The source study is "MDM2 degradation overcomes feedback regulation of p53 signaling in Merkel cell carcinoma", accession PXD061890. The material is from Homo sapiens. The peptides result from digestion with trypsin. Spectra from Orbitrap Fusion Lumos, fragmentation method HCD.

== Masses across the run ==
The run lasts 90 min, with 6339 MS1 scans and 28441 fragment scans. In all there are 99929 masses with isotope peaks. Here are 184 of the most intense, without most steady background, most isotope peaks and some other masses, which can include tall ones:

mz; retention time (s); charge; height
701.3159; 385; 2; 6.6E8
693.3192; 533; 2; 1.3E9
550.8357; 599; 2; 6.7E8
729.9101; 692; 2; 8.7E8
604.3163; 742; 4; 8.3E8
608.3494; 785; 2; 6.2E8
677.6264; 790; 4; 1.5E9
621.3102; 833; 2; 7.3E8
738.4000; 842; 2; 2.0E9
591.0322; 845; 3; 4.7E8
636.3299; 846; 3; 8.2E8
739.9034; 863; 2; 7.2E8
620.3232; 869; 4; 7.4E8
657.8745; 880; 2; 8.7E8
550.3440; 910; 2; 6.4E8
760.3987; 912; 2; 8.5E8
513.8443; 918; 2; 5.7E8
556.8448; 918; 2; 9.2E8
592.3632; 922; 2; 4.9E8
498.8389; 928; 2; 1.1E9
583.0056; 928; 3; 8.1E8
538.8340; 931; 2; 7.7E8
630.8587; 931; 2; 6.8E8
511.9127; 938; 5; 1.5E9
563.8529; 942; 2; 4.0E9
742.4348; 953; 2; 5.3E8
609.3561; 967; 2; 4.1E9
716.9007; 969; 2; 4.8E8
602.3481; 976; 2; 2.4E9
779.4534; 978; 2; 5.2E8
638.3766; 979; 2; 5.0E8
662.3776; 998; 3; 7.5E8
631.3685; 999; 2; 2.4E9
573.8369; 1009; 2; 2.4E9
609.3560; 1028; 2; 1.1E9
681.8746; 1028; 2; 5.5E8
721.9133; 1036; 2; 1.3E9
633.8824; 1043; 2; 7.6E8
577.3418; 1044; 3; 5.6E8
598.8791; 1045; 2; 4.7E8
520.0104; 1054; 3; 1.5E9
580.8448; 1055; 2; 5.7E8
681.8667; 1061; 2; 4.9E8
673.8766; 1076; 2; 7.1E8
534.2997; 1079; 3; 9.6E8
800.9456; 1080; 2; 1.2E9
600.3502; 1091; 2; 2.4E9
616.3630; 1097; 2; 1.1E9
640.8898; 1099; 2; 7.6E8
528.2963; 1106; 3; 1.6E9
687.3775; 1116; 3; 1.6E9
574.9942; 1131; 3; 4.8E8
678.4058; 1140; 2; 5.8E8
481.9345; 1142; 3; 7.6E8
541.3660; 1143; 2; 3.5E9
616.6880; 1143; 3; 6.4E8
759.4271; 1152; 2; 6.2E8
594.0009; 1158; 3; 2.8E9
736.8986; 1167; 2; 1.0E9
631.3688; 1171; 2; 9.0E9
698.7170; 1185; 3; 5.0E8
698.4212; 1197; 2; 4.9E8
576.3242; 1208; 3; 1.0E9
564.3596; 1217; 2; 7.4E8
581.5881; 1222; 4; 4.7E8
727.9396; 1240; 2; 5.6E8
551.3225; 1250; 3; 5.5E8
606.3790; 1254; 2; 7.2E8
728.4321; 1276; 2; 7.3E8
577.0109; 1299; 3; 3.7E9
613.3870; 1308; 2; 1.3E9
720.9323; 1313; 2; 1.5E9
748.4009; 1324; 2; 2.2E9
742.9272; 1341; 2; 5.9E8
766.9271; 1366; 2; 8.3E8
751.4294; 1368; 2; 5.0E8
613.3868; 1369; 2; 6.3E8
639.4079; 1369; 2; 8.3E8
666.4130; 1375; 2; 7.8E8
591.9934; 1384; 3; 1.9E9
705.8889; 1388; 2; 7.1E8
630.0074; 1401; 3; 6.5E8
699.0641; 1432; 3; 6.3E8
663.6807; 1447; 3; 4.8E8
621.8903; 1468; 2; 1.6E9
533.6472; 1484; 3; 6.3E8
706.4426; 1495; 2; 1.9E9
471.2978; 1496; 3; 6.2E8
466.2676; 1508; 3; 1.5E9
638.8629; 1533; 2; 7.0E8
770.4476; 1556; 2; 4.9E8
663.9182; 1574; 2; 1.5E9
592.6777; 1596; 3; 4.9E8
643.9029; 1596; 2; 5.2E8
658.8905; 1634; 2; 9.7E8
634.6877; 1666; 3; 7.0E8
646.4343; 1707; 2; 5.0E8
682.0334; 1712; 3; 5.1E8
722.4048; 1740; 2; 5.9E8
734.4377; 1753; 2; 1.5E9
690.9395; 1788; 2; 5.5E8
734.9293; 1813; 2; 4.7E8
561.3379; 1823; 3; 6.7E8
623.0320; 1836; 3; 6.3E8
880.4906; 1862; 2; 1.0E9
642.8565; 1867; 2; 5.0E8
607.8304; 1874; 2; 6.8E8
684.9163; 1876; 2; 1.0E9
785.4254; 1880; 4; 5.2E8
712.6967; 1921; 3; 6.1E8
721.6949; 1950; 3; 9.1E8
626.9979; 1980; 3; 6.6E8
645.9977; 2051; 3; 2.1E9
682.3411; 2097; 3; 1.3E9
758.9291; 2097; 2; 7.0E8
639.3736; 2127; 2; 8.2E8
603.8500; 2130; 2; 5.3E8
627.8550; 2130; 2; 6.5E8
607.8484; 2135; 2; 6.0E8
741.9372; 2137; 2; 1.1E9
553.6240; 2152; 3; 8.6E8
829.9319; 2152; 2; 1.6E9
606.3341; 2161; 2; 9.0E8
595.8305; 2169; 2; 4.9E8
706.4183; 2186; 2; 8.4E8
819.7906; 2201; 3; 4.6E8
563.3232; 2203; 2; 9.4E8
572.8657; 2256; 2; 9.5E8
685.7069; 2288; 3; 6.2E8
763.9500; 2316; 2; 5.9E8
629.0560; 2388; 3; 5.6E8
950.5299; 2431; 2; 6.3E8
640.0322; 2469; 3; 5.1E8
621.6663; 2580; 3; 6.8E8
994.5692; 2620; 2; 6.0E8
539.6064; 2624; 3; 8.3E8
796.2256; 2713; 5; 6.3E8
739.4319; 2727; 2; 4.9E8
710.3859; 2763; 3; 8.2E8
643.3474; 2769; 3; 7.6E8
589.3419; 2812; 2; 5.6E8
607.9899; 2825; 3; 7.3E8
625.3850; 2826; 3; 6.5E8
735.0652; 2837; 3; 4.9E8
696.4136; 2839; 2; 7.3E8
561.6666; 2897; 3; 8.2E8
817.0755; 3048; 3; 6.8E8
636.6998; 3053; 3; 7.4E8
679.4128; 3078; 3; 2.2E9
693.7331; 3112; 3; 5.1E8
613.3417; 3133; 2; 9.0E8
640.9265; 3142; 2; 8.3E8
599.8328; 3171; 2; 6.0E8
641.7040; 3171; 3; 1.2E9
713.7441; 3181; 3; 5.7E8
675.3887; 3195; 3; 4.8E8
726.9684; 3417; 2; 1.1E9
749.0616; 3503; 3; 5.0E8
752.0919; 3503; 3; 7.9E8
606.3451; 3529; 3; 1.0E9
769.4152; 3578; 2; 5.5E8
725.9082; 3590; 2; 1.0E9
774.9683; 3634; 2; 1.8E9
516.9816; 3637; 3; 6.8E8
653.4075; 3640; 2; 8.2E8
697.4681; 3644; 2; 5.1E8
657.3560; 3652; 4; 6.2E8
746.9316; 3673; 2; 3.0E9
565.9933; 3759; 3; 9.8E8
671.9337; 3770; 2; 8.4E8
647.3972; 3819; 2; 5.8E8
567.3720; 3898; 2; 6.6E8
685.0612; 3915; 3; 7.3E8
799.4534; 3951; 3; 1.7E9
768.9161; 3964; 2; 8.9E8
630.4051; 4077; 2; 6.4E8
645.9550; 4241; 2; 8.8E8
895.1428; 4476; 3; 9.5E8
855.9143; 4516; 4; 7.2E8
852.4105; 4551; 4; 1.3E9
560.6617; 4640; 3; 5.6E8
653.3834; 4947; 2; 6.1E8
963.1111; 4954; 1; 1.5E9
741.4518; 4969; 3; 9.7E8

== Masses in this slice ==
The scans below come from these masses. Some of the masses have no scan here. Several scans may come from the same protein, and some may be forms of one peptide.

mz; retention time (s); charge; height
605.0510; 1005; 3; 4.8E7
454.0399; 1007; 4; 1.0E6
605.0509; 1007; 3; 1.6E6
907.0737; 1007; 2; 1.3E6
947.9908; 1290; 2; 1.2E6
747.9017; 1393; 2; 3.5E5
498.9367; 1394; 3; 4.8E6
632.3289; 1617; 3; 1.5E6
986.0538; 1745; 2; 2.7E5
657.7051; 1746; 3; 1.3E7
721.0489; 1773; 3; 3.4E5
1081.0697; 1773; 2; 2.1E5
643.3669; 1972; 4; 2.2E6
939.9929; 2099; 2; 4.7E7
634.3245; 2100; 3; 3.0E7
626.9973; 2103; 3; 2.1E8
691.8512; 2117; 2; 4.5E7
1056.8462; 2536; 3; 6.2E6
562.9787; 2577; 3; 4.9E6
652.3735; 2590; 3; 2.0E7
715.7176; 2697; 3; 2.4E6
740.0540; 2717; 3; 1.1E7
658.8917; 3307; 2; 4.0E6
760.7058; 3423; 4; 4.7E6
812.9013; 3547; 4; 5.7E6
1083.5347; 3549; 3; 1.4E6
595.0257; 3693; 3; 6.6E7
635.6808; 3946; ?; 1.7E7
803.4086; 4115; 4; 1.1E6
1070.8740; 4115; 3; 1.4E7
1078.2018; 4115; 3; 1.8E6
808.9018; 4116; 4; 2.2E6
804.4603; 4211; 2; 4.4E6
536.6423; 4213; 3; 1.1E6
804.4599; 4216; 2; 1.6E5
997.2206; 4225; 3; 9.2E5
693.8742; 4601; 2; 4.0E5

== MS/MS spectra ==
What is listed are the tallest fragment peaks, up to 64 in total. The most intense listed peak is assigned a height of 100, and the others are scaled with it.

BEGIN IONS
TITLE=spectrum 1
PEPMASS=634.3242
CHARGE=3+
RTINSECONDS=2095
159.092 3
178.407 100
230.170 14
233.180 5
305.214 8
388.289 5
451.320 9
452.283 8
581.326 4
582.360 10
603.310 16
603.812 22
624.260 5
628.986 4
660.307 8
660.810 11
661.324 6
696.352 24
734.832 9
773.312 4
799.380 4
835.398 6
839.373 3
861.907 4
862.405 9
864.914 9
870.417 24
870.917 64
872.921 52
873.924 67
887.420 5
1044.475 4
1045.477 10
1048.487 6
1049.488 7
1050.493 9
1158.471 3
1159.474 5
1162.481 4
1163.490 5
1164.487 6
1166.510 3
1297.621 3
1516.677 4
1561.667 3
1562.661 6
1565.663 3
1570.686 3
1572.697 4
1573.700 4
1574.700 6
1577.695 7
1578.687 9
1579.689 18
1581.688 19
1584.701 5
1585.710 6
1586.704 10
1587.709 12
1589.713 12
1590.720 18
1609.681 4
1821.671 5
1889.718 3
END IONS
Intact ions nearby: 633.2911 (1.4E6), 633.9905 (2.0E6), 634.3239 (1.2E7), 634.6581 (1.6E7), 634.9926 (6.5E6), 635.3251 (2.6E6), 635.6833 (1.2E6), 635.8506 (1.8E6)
Labelled peaks: 451.320 = y1, 582.360 = y2, 603.310 = y8++, 452.283 = b1, 581.326 = b2, 696.352 = b3, 305.214 = whole tag, 603.812 = y8++ M+1
Call: [TMTpro]-FEDATVQSDMK[TMTpro] and a sodium ion in place of a proton (+21.982 Da), position not fixed by the fragments 30%
Protein: Heat shock-related 70 kDa protein 2 (HSPA2, P54652), if the peptide is right

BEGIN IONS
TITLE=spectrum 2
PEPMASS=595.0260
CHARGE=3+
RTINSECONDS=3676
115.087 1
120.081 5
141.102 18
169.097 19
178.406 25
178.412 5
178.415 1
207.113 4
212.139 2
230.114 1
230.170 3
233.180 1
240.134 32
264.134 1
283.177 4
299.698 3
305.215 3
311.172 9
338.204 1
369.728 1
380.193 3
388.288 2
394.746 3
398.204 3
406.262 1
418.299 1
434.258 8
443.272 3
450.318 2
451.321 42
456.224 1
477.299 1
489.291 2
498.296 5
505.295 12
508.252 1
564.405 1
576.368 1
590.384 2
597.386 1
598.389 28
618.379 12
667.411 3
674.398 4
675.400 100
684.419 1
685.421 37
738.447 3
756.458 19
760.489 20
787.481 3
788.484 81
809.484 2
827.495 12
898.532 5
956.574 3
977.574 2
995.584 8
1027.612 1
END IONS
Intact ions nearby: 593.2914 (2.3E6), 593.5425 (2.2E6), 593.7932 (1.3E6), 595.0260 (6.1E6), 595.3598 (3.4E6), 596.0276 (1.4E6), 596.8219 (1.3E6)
Labelled peaks: 451.321 = y1, 598.389 = y2, 299.698 = y2++, 685.421 = y3, 756.458 = y4, 827.495 = y5, 898.532 = y6, 995.584 = y7, 498.296 = y7++, 434.258 = b1, 505.295 = b2, 618.379 = b3, 675.400 = b4, 788.484 = b5, 956.574 = b7, 1027.612 = b8, 667.411 = y3-H2O, 738.447 = y4-H2O, 369.728 = y4-H2O++, 809.484 = y5-H2O, 977.574 = y7-H2O, 489.291 = y7-H2O++, 406.262 = a1, 477.299 = a2, 590.384 = a3, 760.489 = a5, 141.102 = internal-PA-CO, 169.097 = internal-PA, 230.114 = internal-AAS, 240.134 = internal-PAA, 311.172 = internal-PAAA, 398.204 = internal-PAAAS, 120.081 = Imm-F, 305.215 = whole tag
Call: [TMTpro]-EALGIPAAASFK[TMTpro] 99%
Protein: Bifunctional purine biosynthesis protein ATIC (ATIC, P31939)

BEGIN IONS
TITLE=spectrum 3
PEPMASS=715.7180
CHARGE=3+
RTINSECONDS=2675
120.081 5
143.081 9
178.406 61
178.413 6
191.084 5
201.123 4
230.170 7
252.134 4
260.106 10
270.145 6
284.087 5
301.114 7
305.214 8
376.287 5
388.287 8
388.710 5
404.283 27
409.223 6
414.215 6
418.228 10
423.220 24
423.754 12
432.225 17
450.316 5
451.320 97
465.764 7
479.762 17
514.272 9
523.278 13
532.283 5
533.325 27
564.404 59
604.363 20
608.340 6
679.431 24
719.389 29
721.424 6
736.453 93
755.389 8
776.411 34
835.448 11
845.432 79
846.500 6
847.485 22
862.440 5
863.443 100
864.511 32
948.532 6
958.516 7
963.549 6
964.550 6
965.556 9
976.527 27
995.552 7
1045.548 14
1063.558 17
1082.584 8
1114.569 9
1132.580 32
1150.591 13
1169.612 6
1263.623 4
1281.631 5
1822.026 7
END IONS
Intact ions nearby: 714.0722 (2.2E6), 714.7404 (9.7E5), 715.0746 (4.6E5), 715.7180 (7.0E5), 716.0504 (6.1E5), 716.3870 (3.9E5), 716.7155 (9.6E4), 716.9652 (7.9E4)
Labelled peaks: 451.320 = y1, 564.404 = y2, 679.431 = y3, 736.453 = y4, 864.511 = y5, 995.552 = y6, 1082.584 = y7, 1169.612 = y8, 404.283 = b1, 533.325 = b2, 604.363 = b3, 719.389 = b4, 776.411 = b5, 863.443 = b6, 976.527 = b7, 1063.558 = b8, 1150.591 = b9, 1281.631 = b10, 846.500 = y5-H2O, 847.485 = y5-NH3, 423.754 = y5-H2O++, 845.432 = b6-H2O, 958.516 = b7-H2O, 1045.548 = b8-H2O, 1132.580 = b9-H2O, 1263.623 = b10-H2O, 376.287 = a1, 835.448 = a6, 948.532 = a7, 201.123 = internal-SL, 260.106 = internal-MQ, 301.114 = internal-QGD, 305.214 = whole tag
Call: [TMTpro]-VEADGSLSSMQGDLK[TMTpro] 99%
Protein: Protein AHNAK2 (AHNAK2, Q8IVF2)

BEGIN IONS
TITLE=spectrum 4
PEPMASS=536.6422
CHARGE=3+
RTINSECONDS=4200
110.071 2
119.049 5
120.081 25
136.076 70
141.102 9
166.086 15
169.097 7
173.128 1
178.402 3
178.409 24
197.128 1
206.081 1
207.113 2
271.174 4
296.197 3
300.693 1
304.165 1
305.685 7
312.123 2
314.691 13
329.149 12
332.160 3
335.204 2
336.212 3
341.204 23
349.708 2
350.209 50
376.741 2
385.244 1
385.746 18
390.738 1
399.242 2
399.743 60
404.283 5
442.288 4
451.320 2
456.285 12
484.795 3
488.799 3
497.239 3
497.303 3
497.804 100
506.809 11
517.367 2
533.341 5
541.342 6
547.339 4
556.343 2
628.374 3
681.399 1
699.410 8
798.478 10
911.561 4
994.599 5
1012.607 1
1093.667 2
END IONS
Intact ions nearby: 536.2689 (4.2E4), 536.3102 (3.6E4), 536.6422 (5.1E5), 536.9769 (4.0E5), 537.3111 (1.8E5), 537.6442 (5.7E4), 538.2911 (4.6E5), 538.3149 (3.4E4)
Labelled peaks: 166.086 = y1, 329.149 = y2, 497.239 = y4, 404.283 = b1, 541.342 = b2, 271.174 = b2++, 628.374 = b3, 314.691 = b3++, 699.410 = b4, 350.209 = b4++, 798.478 = b5, 399.743 = b5++, 911.561 = b6, 456.285 = b6++, 1012.607 = b7, 506.809 = b7++, 556.343 = b8++, 305.685 = b3-H2O++, 681.399 = b4-H2O, 341.204 = b4-H2O++, 390.738 = b5-H2O++, 994.599 = b7-H2O, 497.804 = b7-H2O++, 1093.667 = b8-H2O, 547.339 = b8-H2O++, 141.102 = internal-PA-CO, 169.097 = internal-PA, 197.128 = internal-VP, 332.160 = internal-PAY, 385.244 = internal-AVIT, 110.071 = Imm-H, 120.081 = Imm-F, 136.076 = Imm-Y
Call: [TMTpro]-VHSAVITVPAYF 99%
Protein: Heat shock-related 70 kDa protein 2 (HSPA2, P54652)

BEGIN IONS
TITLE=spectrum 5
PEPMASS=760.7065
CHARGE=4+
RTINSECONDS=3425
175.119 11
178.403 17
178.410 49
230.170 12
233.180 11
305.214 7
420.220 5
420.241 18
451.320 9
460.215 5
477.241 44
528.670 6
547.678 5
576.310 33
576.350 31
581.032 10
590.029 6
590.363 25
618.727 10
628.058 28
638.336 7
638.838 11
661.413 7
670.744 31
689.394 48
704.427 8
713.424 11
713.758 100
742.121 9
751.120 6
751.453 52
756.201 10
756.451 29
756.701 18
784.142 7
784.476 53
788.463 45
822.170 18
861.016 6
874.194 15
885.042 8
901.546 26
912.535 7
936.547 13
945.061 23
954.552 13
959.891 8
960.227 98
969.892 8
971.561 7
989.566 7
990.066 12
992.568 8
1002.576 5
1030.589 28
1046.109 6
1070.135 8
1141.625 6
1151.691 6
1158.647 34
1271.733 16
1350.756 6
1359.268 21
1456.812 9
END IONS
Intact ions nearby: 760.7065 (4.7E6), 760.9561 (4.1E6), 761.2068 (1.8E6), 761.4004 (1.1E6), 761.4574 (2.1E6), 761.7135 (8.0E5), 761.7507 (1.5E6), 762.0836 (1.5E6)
Labelled peaks: 175.119 = y1, 420.220 = y4, 477.241 = y5, 576.310 = y6, 689.394 = y7, 788.463 = y8, 901.546 = y9, 1030.589 = y10, 1158.647 = y11, 1271.733 = y12, 1456.812 = y14, 945.061 = y15++, 1002.576 = y16++, 420.241 = b1, 1151.691 = b5, 576.350 = b5++, 528.670 = b6+++, 547.678 = b7+++, 885.042 = b8++, 590.363 = b8+++, 628.058 = b9+++, 670.744 = b10+++, 1070.135 = b11++, 713.758 = b11+++, 751.453 = b12+++, 784.476 = b13+++, 822.170 = b14+++, 874.194 = b16+++, 460.215 = y5-NH3, 1141.625 = y11-NH3, 936.547 = y15-NH3++, 756.201 = precursor-H2O++++, 756.451 = precursor-NH3++++, 305.214 = whole tag, 756.701 = precursor-NH3++++ M+1
Call: [TMTpro]-DAK[TMTpro]LDK[TMTpro]GQIQEIVLVGGSTR 99%
Protein: Heat shock-related 70 kDa protein 2 (HSPA2, P54652)

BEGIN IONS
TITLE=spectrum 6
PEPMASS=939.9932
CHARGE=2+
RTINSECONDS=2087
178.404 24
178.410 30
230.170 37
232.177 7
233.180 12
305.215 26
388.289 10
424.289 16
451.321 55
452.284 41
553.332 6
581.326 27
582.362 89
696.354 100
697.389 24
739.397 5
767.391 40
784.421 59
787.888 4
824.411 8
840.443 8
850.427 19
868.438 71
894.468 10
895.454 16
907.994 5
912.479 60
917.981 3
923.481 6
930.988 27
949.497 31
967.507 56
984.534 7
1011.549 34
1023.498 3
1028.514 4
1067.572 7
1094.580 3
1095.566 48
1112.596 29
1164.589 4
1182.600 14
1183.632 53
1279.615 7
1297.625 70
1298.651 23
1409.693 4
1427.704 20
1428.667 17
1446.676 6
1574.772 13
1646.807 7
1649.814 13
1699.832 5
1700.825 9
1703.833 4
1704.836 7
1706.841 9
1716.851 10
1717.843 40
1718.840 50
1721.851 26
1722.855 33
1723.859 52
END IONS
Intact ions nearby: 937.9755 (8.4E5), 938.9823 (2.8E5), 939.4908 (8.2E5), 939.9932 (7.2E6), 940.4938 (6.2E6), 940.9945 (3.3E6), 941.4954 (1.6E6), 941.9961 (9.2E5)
Labelled peaks: 451.321 = y1, 582.362 = y2, 697.389 = y3, 784.421 = y4, 912.479 = y5, 1011.549 = y6, 1112.596 = y7, 1183.632 = y8, 1298.651 = y9, 1427.704 = y10, 452.284 = b1, 581.326 = b2, 696.354 = b3, 767.391 = b4, 868.438 = b5, 967.507 = b6, 1095.566 = b7, 1182.600 = b8, 1297.625 = b9, 1428.667 = b10, 894.468 = y5-H2O, 895.454 = y5-NH3, 1094.580 = y7-H2O, 1409.693 = y10-H2O, 850.427 = b5-H2O, 949.497 = b6-H2O, 1164.589 = b8-H2O, 1279.615 = b9-H2O, 424.289 = a1, 553.332 = a2, 739.397 = a4, 840.443 = a5, 1067.572 = a7, 930.988 = precursor-H2O++, 305.215 = whole tag
Call: [TMTpro]-FEDATVQSDMK[TMTpro] 99%
Protein: Heat shock-related 70 kDa protein 2 (HSPA2, P54652)

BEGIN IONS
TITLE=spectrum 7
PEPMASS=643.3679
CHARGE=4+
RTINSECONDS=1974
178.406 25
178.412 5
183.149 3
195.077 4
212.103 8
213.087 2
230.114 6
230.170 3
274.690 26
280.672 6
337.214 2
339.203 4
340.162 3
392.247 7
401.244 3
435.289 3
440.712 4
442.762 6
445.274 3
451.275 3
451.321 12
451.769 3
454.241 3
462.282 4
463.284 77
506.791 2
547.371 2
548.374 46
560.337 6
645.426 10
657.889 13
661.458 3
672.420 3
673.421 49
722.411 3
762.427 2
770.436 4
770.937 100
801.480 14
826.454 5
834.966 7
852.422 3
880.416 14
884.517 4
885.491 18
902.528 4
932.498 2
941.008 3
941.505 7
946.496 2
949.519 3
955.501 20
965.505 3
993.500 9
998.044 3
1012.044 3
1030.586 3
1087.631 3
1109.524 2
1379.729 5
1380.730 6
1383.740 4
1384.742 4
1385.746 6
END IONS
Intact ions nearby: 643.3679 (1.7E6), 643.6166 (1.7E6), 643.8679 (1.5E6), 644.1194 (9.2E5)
Labelled peaks: 451.321 = y1, 548.374 = y2, 274.690 = y2++, 661.458 = y3, 1087.631 = y7, 657.889 = y9++, 722.411 = y10++, 770.937 = y11++, 834.966 = y12++, 885.491 = y13++, 949.519 = y14++, 392.247 = b1, 463.284 = b2, 560.337 = b3, 673.421 = b4, 801.480 = b5, 902.528 = b6, 1030.586 = b7, 955.501 = b15++, 1012.044 = b16++, 762.427 = y11-NH3++, 826.454 = y12-NH3++, 941.008 = y14-NH3++, 445.274 = b2-H2O, 884.517 = b6-H2O, 946.496 = b15-H2O++, 435.289 = a2, 645.426 = a4, 212.103 = internal-QT-H2O, 230.114 = internal-QT, 339.203 = internal-PIQ, 454.241 = internal-PEAR
Call: [TMTpro]-SAPIQTQPEARPEAELPK[TMTpro] 99%
Protein: Protein AHNAK2 (AHNAK2, Q8IVF2)

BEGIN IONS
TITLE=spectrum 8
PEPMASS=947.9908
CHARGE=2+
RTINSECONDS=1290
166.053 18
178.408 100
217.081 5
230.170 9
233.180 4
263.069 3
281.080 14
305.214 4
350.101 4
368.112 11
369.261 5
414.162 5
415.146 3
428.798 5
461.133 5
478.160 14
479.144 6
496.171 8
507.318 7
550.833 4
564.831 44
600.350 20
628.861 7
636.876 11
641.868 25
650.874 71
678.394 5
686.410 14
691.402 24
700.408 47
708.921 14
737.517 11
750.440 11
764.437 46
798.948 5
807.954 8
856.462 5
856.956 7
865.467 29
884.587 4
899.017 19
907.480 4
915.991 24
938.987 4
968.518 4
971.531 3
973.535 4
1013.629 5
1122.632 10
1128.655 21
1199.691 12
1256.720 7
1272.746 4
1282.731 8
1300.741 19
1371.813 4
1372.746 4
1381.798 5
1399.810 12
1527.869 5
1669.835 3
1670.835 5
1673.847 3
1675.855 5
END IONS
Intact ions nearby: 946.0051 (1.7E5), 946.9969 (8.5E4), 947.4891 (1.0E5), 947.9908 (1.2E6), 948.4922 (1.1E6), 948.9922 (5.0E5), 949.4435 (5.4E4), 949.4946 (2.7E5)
Labelled peaks: 166.053 = y1, 281.080 = y2, 368.112 = y3, 496.171 = y4, 737.517 = b1, 884.587 = b2, 1013.629 = b3, 1128.655 = b4, 1199.691 = b5, 600.350 = b5++, 1300.741 = b6, 650.874 = b6++, 1399.810 = b7, 700.408 = b7++, 1527.869 = b8, 764.437 = b8++, 807.954 = b9++, 865.467 = b10++, 217.081 = y2-CH4SO, 263.069 = y2-H2O, 350.101 = y3-H2O, 478.160 = y4-H2O, 479.144 = y4-NH3, 1282.731 = b6-H2O, 641.868 = b6-H2O++, 1381.798 = b7-H2O, 691.402 = b7-H2O++, 798.948 = b9-H2O++, 856.462 = b10-H2O++, 856.956 = b10-NH3++, 1272.746 = a6, 1371.813 = a7, 915.991 = precursor-CH4SO++, 938.987 = precursor-H2O++, 305.214 = whole tag
Call: [TMTpro]-K[TMTpro]FEDATVQSDM[Oxidation] 99%
Protein: Heat shock-related 70 kDa protein 2 (HSPA2, P54652)

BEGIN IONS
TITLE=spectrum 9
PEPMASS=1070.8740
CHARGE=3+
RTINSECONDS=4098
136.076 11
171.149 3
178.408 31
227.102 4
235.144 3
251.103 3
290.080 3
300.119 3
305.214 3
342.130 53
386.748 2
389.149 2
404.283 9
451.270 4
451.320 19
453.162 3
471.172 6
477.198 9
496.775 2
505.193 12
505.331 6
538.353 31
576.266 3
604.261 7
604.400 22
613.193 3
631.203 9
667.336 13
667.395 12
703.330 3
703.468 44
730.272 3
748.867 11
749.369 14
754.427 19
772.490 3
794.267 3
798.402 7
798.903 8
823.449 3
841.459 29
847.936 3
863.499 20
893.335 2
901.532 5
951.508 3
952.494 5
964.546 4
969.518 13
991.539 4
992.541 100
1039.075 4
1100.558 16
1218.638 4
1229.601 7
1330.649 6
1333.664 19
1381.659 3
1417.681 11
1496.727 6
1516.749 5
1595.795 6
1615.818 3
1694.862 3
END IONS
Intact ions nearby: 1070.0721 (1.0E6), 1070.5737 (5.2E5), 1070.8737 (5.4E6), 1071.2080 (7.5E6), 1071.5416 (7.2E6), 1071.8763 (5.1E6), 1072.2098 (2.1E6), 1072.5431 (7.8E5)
Labelled peaks: 451.320 = y1, 538.353 = y2, 667.395 = y3, 754.427 = y4, 841.459 = y5, 969.518 = y6, 1100.558 = y7, 1229.601 = y8, 1330.649 = y9, 1417.681 = y10, 1516.749 = y11, 1615.818 = y12, 404.283 = b1, 505.331 = b2, 604.400 = b3, 703.468 = b4, 863.499 = b5, 992.541 = b6, 1218.638 = b8, 1333.664 = b9, 1496.727 = b10, 1595.795 = b11, 1694.862 = b12, 823.449 = y5-H2O, 951.508 = y6-H2O, 952.494 = y6-NH3, 964.546 = a6, 227.102 = internal-EP, 290.080 = internal-C[Carbamidomethyl]E, 342.130 = internal-PED, 389.149 = internal-VC[Carbamidomethyl]E, 471.172 = internal-EPED, 505.193 = internal-PEDY, 604.261 = internal-PEDYV, 703.330 = internal-PEDYVV, 136.076 = Imm-Y, 305.214 = whole tag
Call: [TMTpro]-VTVVC[Carbamidomethyl]EPEDYVVVSTEMQSSESK[TMTpro] 99%
Protein: Bifunctional purine biosynthesis protein ATIC (ATIC, P31939)

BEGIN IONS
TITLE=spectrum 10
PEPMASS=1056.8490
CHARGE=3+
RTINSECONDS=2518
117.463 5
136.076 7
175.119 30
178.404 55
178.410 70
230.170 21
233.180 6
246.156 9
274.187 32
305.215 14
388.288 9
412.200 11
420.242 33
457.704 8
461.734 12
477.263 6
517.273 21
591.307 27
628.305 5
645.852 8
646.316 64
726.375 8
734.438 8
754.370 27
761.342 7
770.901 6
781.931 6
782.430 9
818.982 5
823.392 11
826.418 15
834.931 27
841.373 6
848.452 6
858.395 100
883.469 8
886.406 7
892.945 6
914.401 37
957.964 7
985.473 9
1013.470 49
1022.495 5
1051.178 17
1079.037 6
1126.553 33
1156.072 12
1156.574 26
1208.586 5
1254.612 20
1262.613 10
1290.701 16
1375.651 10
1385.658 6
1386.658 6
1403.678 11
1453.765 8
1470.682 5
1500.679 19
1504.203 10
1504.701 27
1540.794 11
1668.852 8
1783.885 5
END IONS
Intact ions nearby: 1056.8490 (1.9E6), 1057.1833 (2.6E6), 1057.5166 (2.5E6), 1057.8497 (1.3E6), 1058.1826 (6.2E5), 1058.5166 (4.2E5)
Labelled peaks: 175.119 = y1, 274.187 = y2, 517.273 = y4, 646.316 = y5, 761.342 = y6, 858.395 = y7, 1290.701 = y8, 645.852 = y8++, 1453.765 = y9, 1540.794 = y10, 770.901 = y10++, 1668.852 = y11, 834.931 = y11++, 1783.885 = y12, 957.964 = y13++, 420.242 = b1, 477.263 = b2, 591.307 = b3, 754.370 = b4, 914.401 = b5, 1013.470 = b6, 1126.553 = b7, 1254.612 = b8, 1385.658 = b9, 1500.679 = b10, 1156.072 = b14++, 628.305 = y5-H2O, 841.373 = y7-NH3, 826.418 = y11-NH3++, 726.375 = a4, 886.406 = a5, 985.473 = a6, 1051.178 = precursor-NH3+++, 136.076 = Imm-Y, 305.215 = whole tag, 1156.574 = b14++ M+1, 1386.658 = b9 M+1
Call: [TMTpro]-N[Deamidated]GNYC[Carbamidomethyl]VLQMDQSYK[TMTpro]PDENEVR 99%
Protein: Bifunctional purine biosynthesis protein ATIC (ATIC, P31939)

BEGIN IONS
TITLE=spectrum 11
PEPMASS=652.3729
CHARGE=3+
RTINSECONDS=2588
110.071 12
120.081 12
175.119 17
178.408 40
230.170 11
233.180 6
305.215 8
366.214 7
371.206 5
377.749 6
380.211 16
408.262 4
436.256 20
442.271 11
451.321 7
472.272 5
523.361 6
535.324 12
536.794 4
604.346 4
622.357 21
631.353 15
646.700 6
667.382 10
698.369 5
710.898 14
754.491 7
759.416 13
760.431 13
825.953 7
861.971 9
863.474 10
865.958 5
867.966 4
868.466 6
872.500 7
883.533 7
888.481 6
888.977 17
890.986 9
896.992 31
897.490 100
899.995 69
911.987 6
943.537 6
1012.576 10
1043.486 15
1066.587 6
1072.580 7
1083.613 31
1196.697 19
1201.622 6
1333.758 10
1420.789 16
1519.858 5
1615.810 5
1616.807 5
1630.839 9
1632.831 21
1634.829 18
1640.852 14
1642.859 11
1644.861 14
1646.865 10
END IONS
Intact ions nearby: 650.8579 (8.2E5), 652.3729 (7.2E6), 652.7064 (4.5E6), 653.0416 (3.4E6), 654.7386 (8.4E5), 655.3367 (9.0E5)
Labelled peaks: 175.119 = y1, 754.491 = y3, 377.749 = y3++, 883.533 = y4, 442.271 = y4++, 1012.576 = y5, 1083.613 = y6, 1196.697 = y7, 1333.758 = y8, 667.382 = y8++, 1420.789 = y9, 710.898 = y9++, 1519.858 = y10, 760.431 = y10++, 436.256 = b1, 535.324 = b2, 622.357 = b3, 759.416 = b4, 380.211 = b4++, 872.500 = b5, 943.537 = b6, 472.272 = b6++, 1072.580 = b7, 536.794 = b7++, 1201.622 = b8, 1066.587 = y6-NH3, 604.346 = b3-H2O, 371.206 = b4-H2O++, 408.262 = a1, 646.700 = precursor-NH3+++, 110.071 = Imm-H, 120.081 = Imm-F, 305.215 = whole tag
Call: [TMTpro]-MVSHLAEEFK[TMTpro]R 99%
Protein: Heat shock-related 70 kDa protein 2 (HSPA2, P54652)

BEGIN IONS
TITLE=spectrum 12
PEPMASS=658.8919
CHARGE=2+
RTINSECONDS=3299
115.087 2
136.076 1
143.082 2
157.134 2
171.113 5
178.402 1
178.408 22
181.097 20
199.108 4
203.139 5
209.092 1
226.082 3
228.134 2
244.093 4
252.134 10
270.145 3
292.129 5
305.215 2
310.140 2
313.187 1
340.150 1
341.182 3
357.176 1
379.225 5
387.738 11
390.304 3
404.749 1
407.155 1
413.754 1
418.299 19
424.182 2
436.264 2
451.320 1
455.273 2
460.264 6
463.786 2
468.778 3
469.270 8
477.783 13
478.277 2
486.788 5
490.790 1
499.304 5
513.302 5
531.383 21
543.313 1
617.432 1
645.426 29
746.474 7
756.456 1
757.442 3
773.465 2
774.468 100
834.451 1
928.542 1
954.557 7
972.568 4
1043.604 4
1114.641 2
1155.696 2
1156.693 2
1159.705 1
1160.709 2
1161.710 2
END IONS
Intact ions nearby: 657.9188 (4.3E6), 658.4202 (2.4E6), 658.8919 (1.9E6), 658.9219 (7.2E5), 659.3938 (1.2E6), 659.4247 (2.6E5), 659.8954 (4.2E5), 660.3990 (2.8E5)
Labelled peaks: 203.139 = y2, 543.313 = y6, 418.299 = b1, 531.383 = b2, 645.426 = b3, 774.468 = b4, 972.568 = b6, 1043.604 = b7, 1114.641 = b8, 756.456 = b4-H2O, 757.442 = b4-NH3, 954.557 = b6-H2O, 390.304 = a1, 617.432 = a3, 746.474 = a4, 115.087 = internal-AA-CO, 143.082 = internal-AA, 171.113 = internal-PT-CO, 181.097 = internal-PT-H2O, 199.108 = internal-PT, 226.082 = internal-NE-H2O, 228.134 = internal-IN, 244.093 = internal-NE, 252.134 = internal-PTA-H2O, 270.145 = internal-PTA, 341.182 = internal-PTAA, 357.176 = internal-INE, 305.215 = whole tag
Call: [TMTpro]-IINEPTAAAI 99%
Protein: Heat shock-related 70 kDa protein 2 (HSPA2, P54652) (or a close relative)

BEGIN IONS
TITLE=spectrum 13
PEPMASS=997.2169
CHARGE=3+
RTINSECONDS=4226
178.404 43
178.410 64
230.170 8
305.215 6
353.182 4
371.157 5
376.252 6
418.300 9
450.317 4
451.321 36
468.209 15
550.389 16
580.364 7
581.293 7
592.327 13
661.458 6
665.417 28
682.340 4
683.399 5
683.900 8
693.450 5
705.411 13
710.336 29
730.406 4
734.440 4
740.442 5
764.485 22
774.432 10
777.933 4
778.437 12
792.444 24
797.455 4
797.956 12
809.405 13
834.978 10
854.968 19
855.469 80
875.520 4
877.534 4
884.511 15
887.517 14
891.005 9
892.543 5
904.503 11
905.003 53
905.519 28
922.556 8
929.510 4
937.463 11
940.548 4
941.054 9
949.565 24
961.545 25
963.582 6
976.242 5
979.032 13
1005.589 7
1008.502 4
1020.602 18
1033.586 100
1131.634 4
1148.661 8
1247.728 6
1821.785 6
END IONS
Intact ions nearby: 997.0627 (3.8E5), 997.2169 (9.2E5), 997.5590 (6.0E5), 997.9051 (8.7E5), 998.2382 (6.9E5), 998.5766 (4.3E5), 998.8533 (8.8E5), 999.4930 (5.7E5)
Labelled peaks: 451.321 = y1, 550.389 = y2, 665.417 = y3, 764.485 = y4, 892.543 = y5, 949.565 = y6, 1020.602 = y7, 1148.661 = y8, 1247.728 = y9, 979.032 = y16++, 376.252 = b1, 592.327 = b3, 705.411 = b4, 792.444 = b5, 905.519 = b6, 1033.586 = b7, 875.520 = y5-NH3, 1131.634 = y8-NH3, 774.432 = b5-H2O, 887.517 = b6-H2O, 877.534 = a6, 1005.589 = a7, 353.182 = internal-PPSA, 371.157 = internal-PSAD, 468.209 = internal-PPSAD, 581.293 = internal-PPSADL, 305.215 = whole tag
Call: [TMTpro]-ATDLSIQPPSADLEVQAGQVDVK[TMTpro] 99%
Protein: Protein AHNAK2 (AHNAK2, Q8IVF2)

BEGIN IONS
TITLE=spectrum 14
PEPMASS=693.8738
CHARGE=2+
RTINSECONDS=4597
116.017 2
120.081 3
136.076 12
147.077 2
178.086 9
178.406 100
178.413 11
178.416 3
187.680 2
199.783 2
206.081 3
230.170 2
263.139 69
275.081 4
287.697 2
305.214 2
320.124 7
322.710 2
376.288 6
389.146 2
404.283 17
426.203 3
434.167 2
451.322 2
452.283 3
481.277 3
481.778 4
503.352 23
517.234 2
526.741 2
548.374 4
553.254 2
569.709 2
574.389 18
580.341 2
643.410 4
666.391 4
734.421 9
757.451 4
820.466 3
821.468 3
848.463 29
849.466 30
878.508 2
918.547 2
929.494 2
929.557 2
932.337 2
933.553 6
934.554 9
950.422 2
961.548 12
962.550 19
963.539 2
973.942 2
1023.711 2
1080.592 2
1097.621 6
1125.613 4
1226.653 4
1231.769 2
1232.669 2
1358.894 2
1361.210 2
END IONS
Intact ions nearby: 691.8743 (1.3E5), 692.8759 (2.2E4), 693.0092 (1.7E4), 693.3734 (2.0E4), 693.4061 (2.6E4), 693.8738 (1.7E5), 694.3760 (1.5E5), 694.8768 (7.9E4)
Labelled peaks: 263.139 = y2, 426.203 = y3, 404.283 = b1, 503.352 = b2, 574.389 = b3, 734.421 = b4, 848.463 = b5, 961.548 = b6, 376.288 = a1, 820.466 = a5, 933.553 = a6, 120.081 = Imm-F, 136.076 = Imm-Y, 305.214 = whole tag, 849.466 = b5 M+1
Call: [TMTpro]-VVAC[Carbamidomethyl]NLYPF 99%
Protein: Bifunctional purine biosynthesis protein ATIC (ATIC, P31939)

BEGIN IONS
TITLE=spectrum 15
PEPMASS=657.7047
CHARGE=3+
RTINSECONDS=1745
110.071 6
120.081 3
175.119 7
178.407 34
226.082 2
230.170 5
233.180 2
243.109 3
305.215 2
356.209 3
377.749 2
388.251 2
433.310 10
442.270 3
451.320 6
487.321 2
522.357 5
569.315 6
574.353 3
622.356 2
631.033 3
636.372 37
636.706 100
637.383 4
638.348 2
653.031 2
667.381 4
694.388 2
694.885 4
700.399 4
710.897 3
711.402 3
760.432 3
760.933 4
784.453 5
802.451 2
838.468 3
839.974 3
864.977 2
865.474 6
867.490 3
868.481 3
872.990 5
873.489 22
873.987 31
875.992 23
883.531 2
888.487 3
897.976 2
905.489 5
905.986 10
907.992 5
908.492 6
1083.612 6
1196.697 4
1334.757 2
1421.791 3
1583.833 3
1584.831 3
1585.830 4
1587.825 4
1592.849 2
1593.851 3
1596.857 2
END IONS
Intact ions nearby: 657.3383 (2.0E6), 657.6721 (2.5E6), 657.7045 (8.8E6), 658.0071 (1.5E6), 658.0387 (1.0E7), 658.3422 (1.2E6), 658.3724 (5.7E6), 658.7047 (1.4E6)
Relative to scan 11, this peptide measures about 16.00 Da heavier. Shared peaks include that scan's y3++, y4, y4++, y6, y7, y8++, y9++ and y10++. Shifted by that mass: scan 11's b3 to 638.348, b5 to 888.487.
Labelled peaks: 175.119 = y1, 377.749 = y3++, 883.531 = y4, 442.270 = y4++, 1083.612 = y6, 1196.697 = y7, 667.381 = y8++, 710.897 = y9++, 760.432 = y10++, 638.348 = b3, 888.487 = b5, 487.321 = b2-CH4SO, 574.353 = b3-CH4SO, 636.372 = precursor-CH4SO+++, 110.071 = Imm-H, 120.081 = Imm-F, 305.215 = whole tag, 711.402 = y9++ M+1, 760.933 = y10++ M+1
Call: [TMTpro]-M[Oxidation]VSHLAEEFK[TMTpro]R 90%
Protein: Heat shock-related 70 kDa protein 2 (HSPA2, P54652)

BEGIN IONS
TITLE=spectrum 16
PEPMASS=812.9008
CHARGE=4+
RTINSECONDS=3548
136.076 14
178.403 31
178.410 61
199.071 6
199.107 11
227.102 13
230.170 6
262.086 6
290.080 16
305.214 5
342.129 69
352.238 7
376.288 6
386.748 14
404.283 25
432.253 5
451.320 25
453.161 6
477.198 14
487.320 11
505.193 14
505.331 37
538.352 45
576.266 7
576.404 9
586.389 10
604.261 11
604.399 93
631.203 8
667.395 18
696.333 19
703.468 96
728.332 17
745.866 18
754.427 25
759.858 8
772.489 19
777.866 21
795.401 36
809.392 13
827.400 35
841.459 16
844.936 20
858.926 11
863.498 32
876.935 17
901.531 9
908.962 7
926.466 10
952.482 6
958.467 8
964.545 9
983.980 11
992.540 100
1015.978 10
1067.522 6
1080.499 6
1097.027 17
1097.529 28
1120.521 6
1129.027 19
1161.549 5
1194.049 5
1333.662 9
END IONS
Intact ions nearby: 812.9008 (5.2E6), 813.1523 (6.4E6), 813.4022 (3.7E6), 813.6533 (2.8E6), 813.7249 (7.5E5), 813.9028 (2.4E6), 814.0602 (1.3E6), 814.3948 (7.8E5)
Compared with scan 9, the neutral mass is about 37.97 Da heavier. Recurring here: that scan's b5, b6, b9, y1, y2, y3, y4 and y5.
Labelled peaks: 451.320 = y1, 538.352 = y2, 667.395 = y3, 754.427 = y4, 841.459 = y5, 728.332 = y10++, 777.866 = y11++, 827.400 = y12++, 876.935 = y13++, 958.467 = y14++, 1015.978 = y15++, 1080.499 = y16++, 1129.027 = y17++, 404.283 = b1, 505.331 = b2, 604.399 = b3, 703.468 = b4, 863.498 = b5, 992.540 = b6, 1333.662 = b9, 952.482 = y6-NH3, 696.333 = y10-CH4SO++, 745.866 = y11-CH4SO++, 795.401 = y12-CH4SO++, 844.936 = y13-CH4SO++, 926.466 = y14-CH4SO++, 983.980 = y15-CH4SO++, 1097.027 = y17-CH4SO++, 1120.521 = y17-NH3++, 487.320 = b2-H2O, 586.389 = b3-H2O, 376.288 = a1, 576.404 = a3, 964.545 = a6, 199.107 = internal-EP-CO, 227.102 = internal-EP, 262.086 = internal-C[Carbamidomethyl]E-CO, 290.080 = internal-C[Carbamidomethyl]E, 342.129 = internal-PED, 505.193 = internal-PEDY, 604.261 = internal-PEDYV, 136.076 = Imm-Y, 305.214 = whole tag, 1097.529 = y17-CH4SO++ M+1
Call: [TMTpro]-VTVVC[Carbamidomethyl]EPEDYVVVSTEM[Oxidation]QSSESK[TMTpro] with a sodium ion in place of a proton (+21.982 Da); the site is not settled 90%
Protein: Bifunctional purine biosynthesis protein ATIC (ATIC, P31939)

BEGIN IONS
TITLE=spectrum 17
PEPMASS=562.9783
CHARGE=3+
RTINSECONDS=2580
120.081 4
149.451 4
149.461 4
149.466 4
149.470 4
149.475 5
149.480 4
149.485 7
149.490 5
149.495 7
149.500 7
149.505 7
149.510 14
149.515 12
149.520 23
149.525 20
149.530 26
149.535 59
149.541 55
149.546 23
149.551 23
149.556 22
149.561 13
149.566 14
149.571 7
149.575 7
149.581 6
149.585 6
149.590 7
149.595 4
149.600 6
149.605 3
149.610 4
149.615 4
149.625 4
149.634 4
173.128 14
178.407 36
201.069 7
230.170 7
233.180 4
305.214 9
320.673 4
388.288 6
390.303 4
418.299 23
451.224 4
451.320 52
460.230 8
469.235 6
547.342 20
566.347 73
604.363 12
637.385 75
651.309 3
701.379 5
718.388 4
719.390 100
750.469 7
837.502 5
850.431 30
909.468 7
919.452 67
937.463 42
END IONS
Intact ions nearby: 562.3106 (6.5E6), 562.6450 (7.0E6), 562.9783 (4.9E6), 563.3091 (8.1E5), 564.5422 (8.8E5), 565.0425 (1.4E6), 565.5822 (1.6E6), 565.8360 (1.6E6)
Labelled peaks: 451.320 = y1, 566.347 = y2, 637.385 = y3, 750.469 = y4, 837.502 = y5, 418.299 = b1, 547.342 = b2, 604.363 = b3, 719.390 = b4, 850.431 = b5, 937.463 = b6, 701.379 = b4-H2O, 919.452 = b6-H2O, 390.303 = a1, 909.468 = a6, 305.214 = whole tag
Call: [TMTpro]-LEGDMSLADK[TMTpro] 99%
Protein: Protein AHNAK2 (AHNAK2, Q8IVF2)

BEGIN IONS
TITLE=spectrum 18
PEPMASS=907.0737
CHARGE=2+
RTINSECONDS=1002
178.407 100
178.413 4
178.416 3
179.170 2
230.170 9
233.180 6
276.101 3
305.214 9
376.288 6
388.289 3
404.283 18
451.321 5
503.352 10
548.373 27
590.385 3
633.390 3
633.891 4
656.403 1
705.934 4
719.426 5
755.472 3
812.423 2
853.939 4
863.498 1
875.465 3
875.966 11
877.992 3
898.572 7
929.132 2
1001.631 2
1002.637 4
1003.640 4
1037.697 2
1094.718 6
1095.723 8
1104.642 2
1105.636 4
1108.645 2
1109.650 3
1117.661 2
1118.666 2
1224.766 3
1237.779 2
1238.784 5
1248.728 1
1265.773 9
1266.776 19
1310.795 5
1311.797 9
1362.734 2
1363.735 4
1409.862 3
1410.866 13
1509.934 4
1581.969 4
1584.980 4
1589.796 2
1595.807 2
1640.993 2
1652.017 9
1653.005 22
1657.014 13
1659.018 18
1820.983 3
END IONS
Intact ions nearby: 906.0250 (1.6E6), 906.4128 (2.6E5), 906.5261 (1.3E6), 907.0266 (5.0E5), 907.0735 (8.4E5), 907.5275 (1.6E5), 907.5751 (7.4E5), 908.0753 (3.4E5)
Labelled peaks: 451.321 = y1, 548.373 = y2, 1037.697 = y4, 1094.718 = y5, 1310.795 = y7, 1409.862 = y8, 404.283 = b1, 503.352 = b2, 590.385 = b3, 719.426 = b4, 1265.773 = b7, 633.390 = b7++, 376.288 = a1, 1237.779 = a7, 305.214 = whole tag, 633.891 = b7++ M+1
Call: [TMTpro]-VVSEGGK[TMTpro]PK[TMTpro] 99%
Protein: Heat shock-related 70 kDa protein 2 (HSPA2, P54652) (or a close relative)

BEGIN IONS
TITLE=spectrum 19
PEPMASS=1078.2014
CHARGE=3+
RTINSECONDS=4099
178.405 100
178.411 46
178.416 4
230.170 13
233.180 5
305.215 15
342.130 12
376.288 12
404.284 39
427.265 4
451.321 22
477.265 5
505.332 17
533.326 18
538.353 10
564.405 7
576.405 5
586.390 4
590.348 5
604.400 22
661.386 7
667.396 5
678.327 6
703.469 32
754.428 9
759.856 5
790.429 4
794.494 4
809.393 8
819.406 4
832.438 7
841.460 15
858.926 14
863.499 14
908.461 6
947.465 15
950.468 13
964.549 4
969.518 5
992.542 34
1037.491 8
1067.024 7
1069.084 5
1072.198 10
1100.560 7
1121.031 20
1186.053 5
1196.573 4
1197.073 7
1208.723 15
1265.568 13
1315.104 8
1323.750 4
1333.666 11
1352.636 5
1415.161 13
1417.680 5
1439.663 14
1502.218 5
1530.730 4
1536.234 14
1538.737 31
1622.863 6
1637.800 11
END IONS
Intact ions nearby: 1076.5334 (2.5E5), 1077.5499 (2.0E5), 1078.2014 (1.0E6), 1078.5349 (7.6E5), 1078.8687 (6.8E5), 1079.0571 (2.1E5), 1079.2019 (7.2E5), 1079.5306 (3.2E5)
Relative to scan 16, the neutral mass is about 15.99 Da lighter. Recurring here: that scan's b5, b6, b9, y1, y2, y3, y4 and y5. Moved by the same mass, divided by the ion's charge: that scan's y12++ to 819.406, y14++ to 950.468, y17++ to 1121.031.
Labelled peaks: 451.321 = y1, 538.353 = y2, 667.396 = y3, 754.428 = y4, 841.460 = y5, 969.518 = y6, 1100.560 = y7, 1352.636 = y9, 1439.663 = y10, 1538.737 = y11, 1637.800 = y12, 819.406 = y12++, 950.468 = y14++, 1121.031 = y17++, 1265.568 = y19++, 1315.104 = y20++, 1415.161 = y22++, 404.284 = b1, 505.332 = b2, 604.400 = b3, 703.469 = b4, 863.499 = b5, 992.542 = b6, 1333.666 = b9, 586.390 = b3-H2O, 376.288 = a1, 576.405 = a3, 964.549 = a6, 1072.198 = precursor-H2O+++, 342.130 = internal-PED, 305.215 = whole tag
Call: [TMTpro]-VTVVC[Carbamidomethyl]EPEDYVVVSTEMQSSESK[TMTpro] and a sodium ion in place of a proton (+21.982 Da), position not fixed by the fragments 90%
Protein: Bifunctional purine biosynthesis protein ATIC (ATIC, P31939)

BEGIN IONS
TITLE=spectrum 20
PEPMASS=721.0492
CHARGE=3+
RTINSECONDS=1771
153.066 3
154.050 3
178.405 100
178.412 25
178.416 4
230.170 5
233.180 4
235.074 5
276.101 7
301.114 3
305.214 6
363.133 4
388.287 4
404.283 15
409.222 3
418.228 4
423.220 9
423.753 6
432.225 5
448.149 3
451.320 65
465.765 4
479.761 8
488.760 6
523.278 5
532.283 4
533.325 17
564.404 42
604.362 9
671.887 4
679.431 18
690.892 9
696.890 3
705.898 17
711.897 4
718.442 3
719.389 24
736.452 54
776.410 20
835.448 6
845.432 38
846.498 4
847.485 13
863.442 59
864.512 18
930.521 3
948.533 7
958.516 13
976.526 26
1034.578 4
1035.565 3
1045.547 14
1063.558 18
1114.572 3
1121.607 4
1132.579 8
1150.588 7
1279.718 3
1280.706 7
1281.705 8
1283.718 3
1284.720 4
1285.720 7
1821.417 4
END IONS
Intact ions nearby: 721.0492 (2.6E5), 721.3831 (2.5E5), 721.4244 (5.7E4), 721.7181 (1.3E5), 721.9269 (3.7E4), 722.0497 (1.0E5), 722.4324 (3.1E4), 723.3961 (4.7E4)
Compared with scan 3, this peptide measures about 15.99 Da heavier. The peaks in common include scan 3's b7, b8, b9, y1, y2, y3, y4 and y5.
Labelled peaks: 451.320 = y1, 564.404 = y2, 679.431 = y3, 736.452 = y4, 864.512 = y5, 404.283 = b1, 533.325 = b2, 604.362 = b3, 719.389 = b4, 776.410 = b5, 863.442 = b6, 976.526 = b7, 1063.558 = b8, 1150.588 = b9, 718.442 = y4-H2O, 846.498 = y5-H2O, 847.485 = y5-NH3, 423.753 = y5-H2O++, 1034.578 = y7-CH4SO, 1121.607 = y8-CH4SO, 845.432 = b6-H2O, 958.516 = b7-H2O, 1045.547 = b8-H2O, 1132.579 = b9-H2O, 835.448 = a6, 948.533 = a7, 1035.565 = a8, 235.074 = internal-SM[Oxidation], 276.101 = internal-M[Oxidation]Q, 301.114 = internal-QGD, 363.133 = internal-SM[Oxidation]Q, 448.149 = internal-M[Oxidation]QGD, 305.214 = whole tag
Call: [TMTpro]-VEADGSLSSM[Oxidation]QGDLK[TMTpro] 99%
Protein: Protein AHNAK2 (AHNAK2, Q8IVF2)

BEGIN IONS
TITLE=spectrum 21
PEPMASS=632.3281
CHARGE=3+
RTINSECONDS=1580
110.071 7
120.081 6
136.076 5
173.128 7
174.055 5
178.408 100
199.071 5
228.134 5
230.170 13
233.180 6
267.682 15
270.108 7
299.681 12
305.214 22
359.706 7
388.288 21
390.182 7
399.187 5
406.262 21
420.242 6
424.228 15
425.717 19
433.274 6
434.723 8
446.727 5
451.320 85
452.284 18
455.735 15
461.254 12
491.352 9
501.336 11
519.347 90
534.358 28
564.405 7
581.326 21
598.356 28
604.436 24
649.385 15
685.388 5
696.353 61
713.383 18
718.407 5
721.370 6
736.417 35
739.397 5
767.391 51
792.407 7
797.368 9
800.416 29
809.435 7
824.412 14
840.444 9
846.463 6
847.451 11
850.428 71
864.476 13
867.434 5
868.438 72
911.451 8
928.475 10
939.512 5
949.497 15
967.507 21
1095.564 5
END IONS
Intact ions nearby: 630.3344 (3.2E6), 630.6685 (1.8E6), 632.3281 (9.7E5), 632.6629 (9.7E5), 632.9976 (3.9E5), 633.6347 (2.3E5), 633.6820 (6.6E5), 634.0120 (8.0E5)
Relative to scan 6, this peptide measures about 15.99 Da heavier. Shared peaks include scan 6's b1, b2, b3, b4, b5, b6, b7 and y1. Shifted by that mass: that scan's y2 to 598.356, y3 to 713.383, y4 to 800.416, y5 to 928.475.
Labelled peaks: 451.320 = y1, 598.356 = y2, 299.681 = y2++, 713.383 = y3, 800.416 = y4, 928.475 = y5, 452.284 = b1, 581.326 = b2, 696.353 = b3, 767.391 = b4, 868.438 = b5, 967.507 = b6, 1095.564 = b7, 534.358 = y2-CH4SO, 267.682 = y2-CH4SO++, 649.385 = y3-CH4SO, 736.417 = y4-CH4SO, 864.476 = y5-CH4SO, 911.451 = y5-NH3, 455.735 = y5-H2O++, 850.428 = b5-H2O, 949.497 = b6-H2O, 739.397 = a4, 840.444 = a5, 939.512 = a6, 228.134 = internal-VQ, 120.081 = Imm-F, 305.214 = whole tag
Call: [TMTpro]-FEDATVQSDM[Oxidation]K[TMTpro] 99%
Protein: Heat shock-related 70 kDa protein 2 (HSPA2, P54652)

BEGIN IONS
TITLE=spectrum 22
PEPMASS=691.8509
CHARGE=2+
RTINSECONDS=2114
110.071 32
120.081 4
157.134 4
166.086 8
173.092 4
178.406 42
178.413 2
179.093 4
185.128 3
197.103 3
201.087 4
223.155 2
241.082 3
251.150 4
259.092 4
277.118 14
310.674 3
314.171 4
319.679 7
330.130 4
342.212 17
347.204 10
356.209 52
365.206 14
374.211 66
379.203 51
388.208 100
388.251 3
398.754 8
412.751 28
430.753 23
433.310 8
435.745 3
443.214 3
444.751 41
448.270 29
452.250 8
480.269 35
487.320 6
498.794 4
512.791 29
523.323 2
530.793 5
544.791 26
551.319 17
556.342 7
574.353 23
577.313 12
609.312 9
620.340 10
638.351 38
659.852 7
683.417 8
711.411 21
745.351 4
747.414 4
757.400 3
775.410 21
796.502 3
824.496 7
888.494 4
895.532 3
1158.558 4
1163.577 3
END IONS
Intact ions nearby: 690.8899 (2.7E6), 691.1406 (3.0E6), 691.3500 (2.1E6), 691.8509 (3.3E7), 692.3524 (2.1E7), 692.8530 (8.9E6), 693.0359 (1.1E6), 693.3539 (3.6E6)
Labelled peaks: 166.086 = y1, 745.351 = y6, 452.250 = b1, 551.319 = b2, 638.351 = b3, 775.410 = b4, 388.208 = b4++, 888.494 = b5, 444.751 = b5++, 480.269 = b6++, 544.791 = b7++, 609.312 = b8++, 277.118 = y2-H2O, 487.320 = b2-CH4SO, 574.353 = b3-CH4SO, 620.340 = b3-H2O, 711.411 = b4-CH4SO, 757.400 = b4-H2O, 379.203 = b4-H2O++, 824.496 = b5-CH4SO, 435.745 = b5-H2O++, 895.532 = b6-CH4SO, 523.323 = a2, 747.414 = a4, 659.852 = precursor-CH4SO++, 157.134 = internal-LA-CO, 173.092 = internal-AE-CO, 185.128 = internal-LA, 201.087 = internal-AE, 223.155 = internal-HL-CO, 241.082 = internal-EE-H2O, 251.150 = internal-HL, 259.092 = internal-EE, 314.171 = internal-LAE, 330.130 = internal-AEE, 443.214 = internal-LAEE, 110.071 = Imm-H, 120.081 = Imm-F
Call: [TMTpro]-M[Oxidation]VSHLAEEF 99%
Protein: Heat shock-related 70 kDa protein 2 (HSPA2, P54652)

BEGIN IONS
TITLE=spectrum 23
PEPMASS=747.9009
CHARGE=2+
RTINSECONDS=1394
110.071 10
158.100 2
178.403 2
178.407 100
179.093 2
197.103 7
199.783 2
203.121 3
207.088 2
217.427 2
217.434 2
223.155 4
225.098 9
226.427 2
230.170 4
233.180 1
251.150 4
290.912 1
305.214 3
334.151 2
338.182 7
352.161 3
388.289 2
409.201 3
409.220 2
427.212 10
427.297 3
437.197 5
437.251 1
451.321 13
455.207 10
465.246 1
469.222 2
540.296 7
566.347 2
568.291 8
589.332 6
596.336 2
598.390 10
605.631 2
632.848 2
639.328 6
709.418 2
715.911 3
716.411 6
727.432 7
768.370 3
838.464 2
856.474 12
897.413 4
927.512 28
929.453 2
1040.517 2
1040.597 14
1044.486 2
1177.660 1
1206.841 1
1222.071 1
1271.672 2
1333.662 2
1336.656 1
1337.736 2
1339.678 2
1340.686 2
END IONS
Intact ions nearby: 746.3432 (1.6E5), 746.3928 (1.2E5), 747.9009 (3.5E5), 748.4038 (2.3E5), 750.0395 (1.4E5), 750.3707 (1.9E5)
Labelled peaks: 451.321 = y1, 598.390 = y2, 727.432 = y3, 856.474 = y4, 927.512 = y5, 1040.597 = y6, 1177.660 = y7, 589.332 = y7++, 632.848 = y8++, 455.207 = b4, 568.291 = b5, 639.328 = b6, 768.370 = b7, 897.413 = b8, 1044.486 = b9, 709.418 = y3-H2O, 838.464 = y4-H2O, 437.197 = b4-H2O, 203.121 = a2, 427.212 = a4, 540.296 = a5, 197.103 = internal-SH-CO, 207.088 = internal-SH-H2O, 223.155 = internal-HL-CO, 225.098 = internal-SH, 251.150 = internal-HL, 338.182 = internal-SHL, 409.220 = internal-SHLA, 437.251 = internal-VSHL, 110.071 = Imm-H, 305.214 = whole tag
Call: MVSHLAEEFK[TMTpro] 99%
Protein: Heat shock-related 70 kDa protein 2 (HSPA2, P54652)

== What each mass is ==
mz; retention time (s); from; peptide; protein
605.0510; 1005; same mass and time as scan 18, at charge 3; [TMTpro]-VVSEGGK[TMTpro]PK[TMTpro]; HSPA2 (or a close relative)
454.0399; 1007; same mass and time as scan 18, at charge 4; [TMTpro]-VVSEGGK[TMTpro]PK[TMTpro]; HSPA2 (or a close relative)
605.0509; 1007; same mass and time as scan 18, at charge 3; [TMTpro]-VVSEGGK[TMTpro]PK[TMTpro]; HSPA2 (or a close relative)
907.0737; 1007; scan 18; [TMTpro]-VVSEGGK[TMTpro]PK[TMTpro]; HSPA2 (or a close relative)
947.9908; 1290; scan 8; [TMTpro]-K[TMTpro]FEDATVQSDM[Oxidation]; HSPA2
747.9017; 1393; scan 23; MVSHLAEEFK[TMTpro]; HSPA2
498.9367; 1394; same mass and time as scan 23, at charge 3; MVSHLAEEFK[TMTpro]; HSPA2
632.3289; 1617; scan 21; [TMTpro]-FEDATVQSDM[Oxidation]K[TMTpro]; HSPA2
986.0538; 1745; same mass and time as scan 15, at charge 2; [TMTpro]-M[Oxidation]VSHLAEEFK[TMTpro]R; HSPA2
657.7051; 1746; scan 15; [TMTpro]-M[Oxidation]VSHLAEEFK[TMTpro]R; HSPA2
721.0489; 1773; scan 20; [TMTpro]-VEADGSLSSM[Oxidation]QGDLK[TMTpro]; AHNAK2
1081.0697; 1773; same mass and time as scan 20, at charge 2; [TMTpro]-VEADGSLSSM[Oxidation]QGDLK[TMTpro]; AHNAK2
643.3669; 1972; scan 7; [TMTpro]-SAPIQTQPEARPEAELPK[TMTpro]; AHNAK2
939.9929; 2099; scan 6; [TMTpro]-FEDATVQSDMK[TMTpro]; HSPA2
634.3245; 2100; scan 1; [TMTpro]-FEDATVQSDMK[TMTpro], carrying a sodium ion in place of a proton (+21.982 Da) at an undetermined site (only a guess); HSPA2, if the peptide is right
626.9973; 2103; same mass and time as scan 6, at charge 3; [TMTpro]-FEDATVQSDMK[TMTpro]; HSPA2
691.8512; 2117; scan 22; [TMTpro]-M[Oxidation]VSHLAEEF; HSPA2
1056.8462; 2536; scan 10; [TMTpro]-N[Deamidated]GNYC[Carbamidomethyl]VLQMDQSYK[TMTpro]PDENEVR; ATIC
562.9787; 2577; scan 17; [TMTpro]-LEGDMSLADK[TMTpro]; AHNAK2
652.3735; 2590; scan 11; [TMTpro]-MVSHLAEEFK[TMTpro]R; HSPA2
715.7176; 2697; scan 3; [TMTpro]-VEADGSLSSMQGDLK[TMTpro]; AHNAK2
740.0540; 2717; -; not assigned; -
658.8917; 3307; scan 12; [TMTpro]-IINEPTAAAI; HSPA2 (or a close relative)
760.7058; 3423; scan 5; [TMTpro]-DAK[TMTpro]LDK[TMTpro]GQIQEIVLVGGSTR; HSPA2
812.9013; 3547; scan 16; [TMTpro]-VTVVC[Carbamidomethyl]EPEDYVVVSTEM[Oxidation]QSSESK[TMTpro] and a sodium ion in place of a proton (+21.982 Da), position not fixed by the fragments; ATIC
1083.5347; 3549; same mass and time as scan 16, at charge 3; [TMTpro]-VTVVC[Carbamidomethyl]EPEDYVVVSTEM[Oxidation]QSSESK[TMTpro] with a sodium ion in place of a proton (+21.982 Da); the site is not settled; ATIC
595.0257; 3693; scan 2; [TMTpro]-EALGIPAAASFK[TMTpro]; ATIC
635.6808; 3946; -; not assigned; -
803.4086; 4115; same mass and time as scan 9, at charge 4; [TMTpro]-VTVVC[Carbamidomethyl]EPEDYVVVSTEMQSSESK[TMTpro]; ATIC
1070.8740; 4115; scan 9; [TMTpro]-VTVVC[Carbamidomethyl]EPEDYVVVSTEMQSSESK[TMTpro]; ATIC
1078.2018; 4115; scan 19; [TMTpro]-VTVVC[Carbamidomethyl]EPEDYVVVSTEMQSSESK[TMTpro] with a sodium ion in place of a proton (+21.982 Da); the site is not settled; ATIC
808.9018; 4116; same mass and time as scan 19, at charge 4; [TMTpro]-VTVVC[Carbamidomethyl]EPEDYVVVSTEMQSSESK[TMTpro] with a sodium ion in place of a proton (+21.982 Da); the site is not settled; ATIC
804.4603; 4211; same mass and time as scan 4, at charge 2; [TMTpro]-VHSAVITVPAYF; HSPA2
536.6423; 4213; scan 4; [TMTpro]-VHSAVITVPAYF; HSPA2
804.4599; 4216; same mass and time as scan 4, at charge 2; [TMTpro]-VHSAVITVPAYF; HSPA2
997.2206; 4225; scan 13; [TMTpro]-ATDLSIQPPSADLEVQAGQVDVK[TMTpro]; AHNAK2
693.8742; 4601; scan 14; [TMTpro]-VVAC[Carbamidomethyl]NLYPF; ATIC

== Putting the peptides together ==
- Scans 2, 9, 10, 14, 16 and 19: 4 peptides of Bifunctional purine biosynthesis protein ATIC (ATIC, P31939). These scans cover residues 98-106, 142-164, 255-266 and 359-379 of its 592 residues.
- Scans 3, 7, 13, 17 and 20: 4 peptides of Protein AHNAK2 (AHNAK2, Q8IVF2). These scans cover residues 878-900, 2300-2309, 2513-2527 and 5672-5689 of its 5795 residues.
- Scans 4, 5, 6, 8, 11, 12, 15, 18, 21, 22 and 23: 9 peptides of Heat shock-related 70 kDa protein 2 (HSPA2, P54652). These scans cover residues 78-89, 95-103, 140-151, 173-182, 240-250 and 326-345 of its 639 residues. 2 of the peptides could also come from a close relative. Scan 1 may belong here too.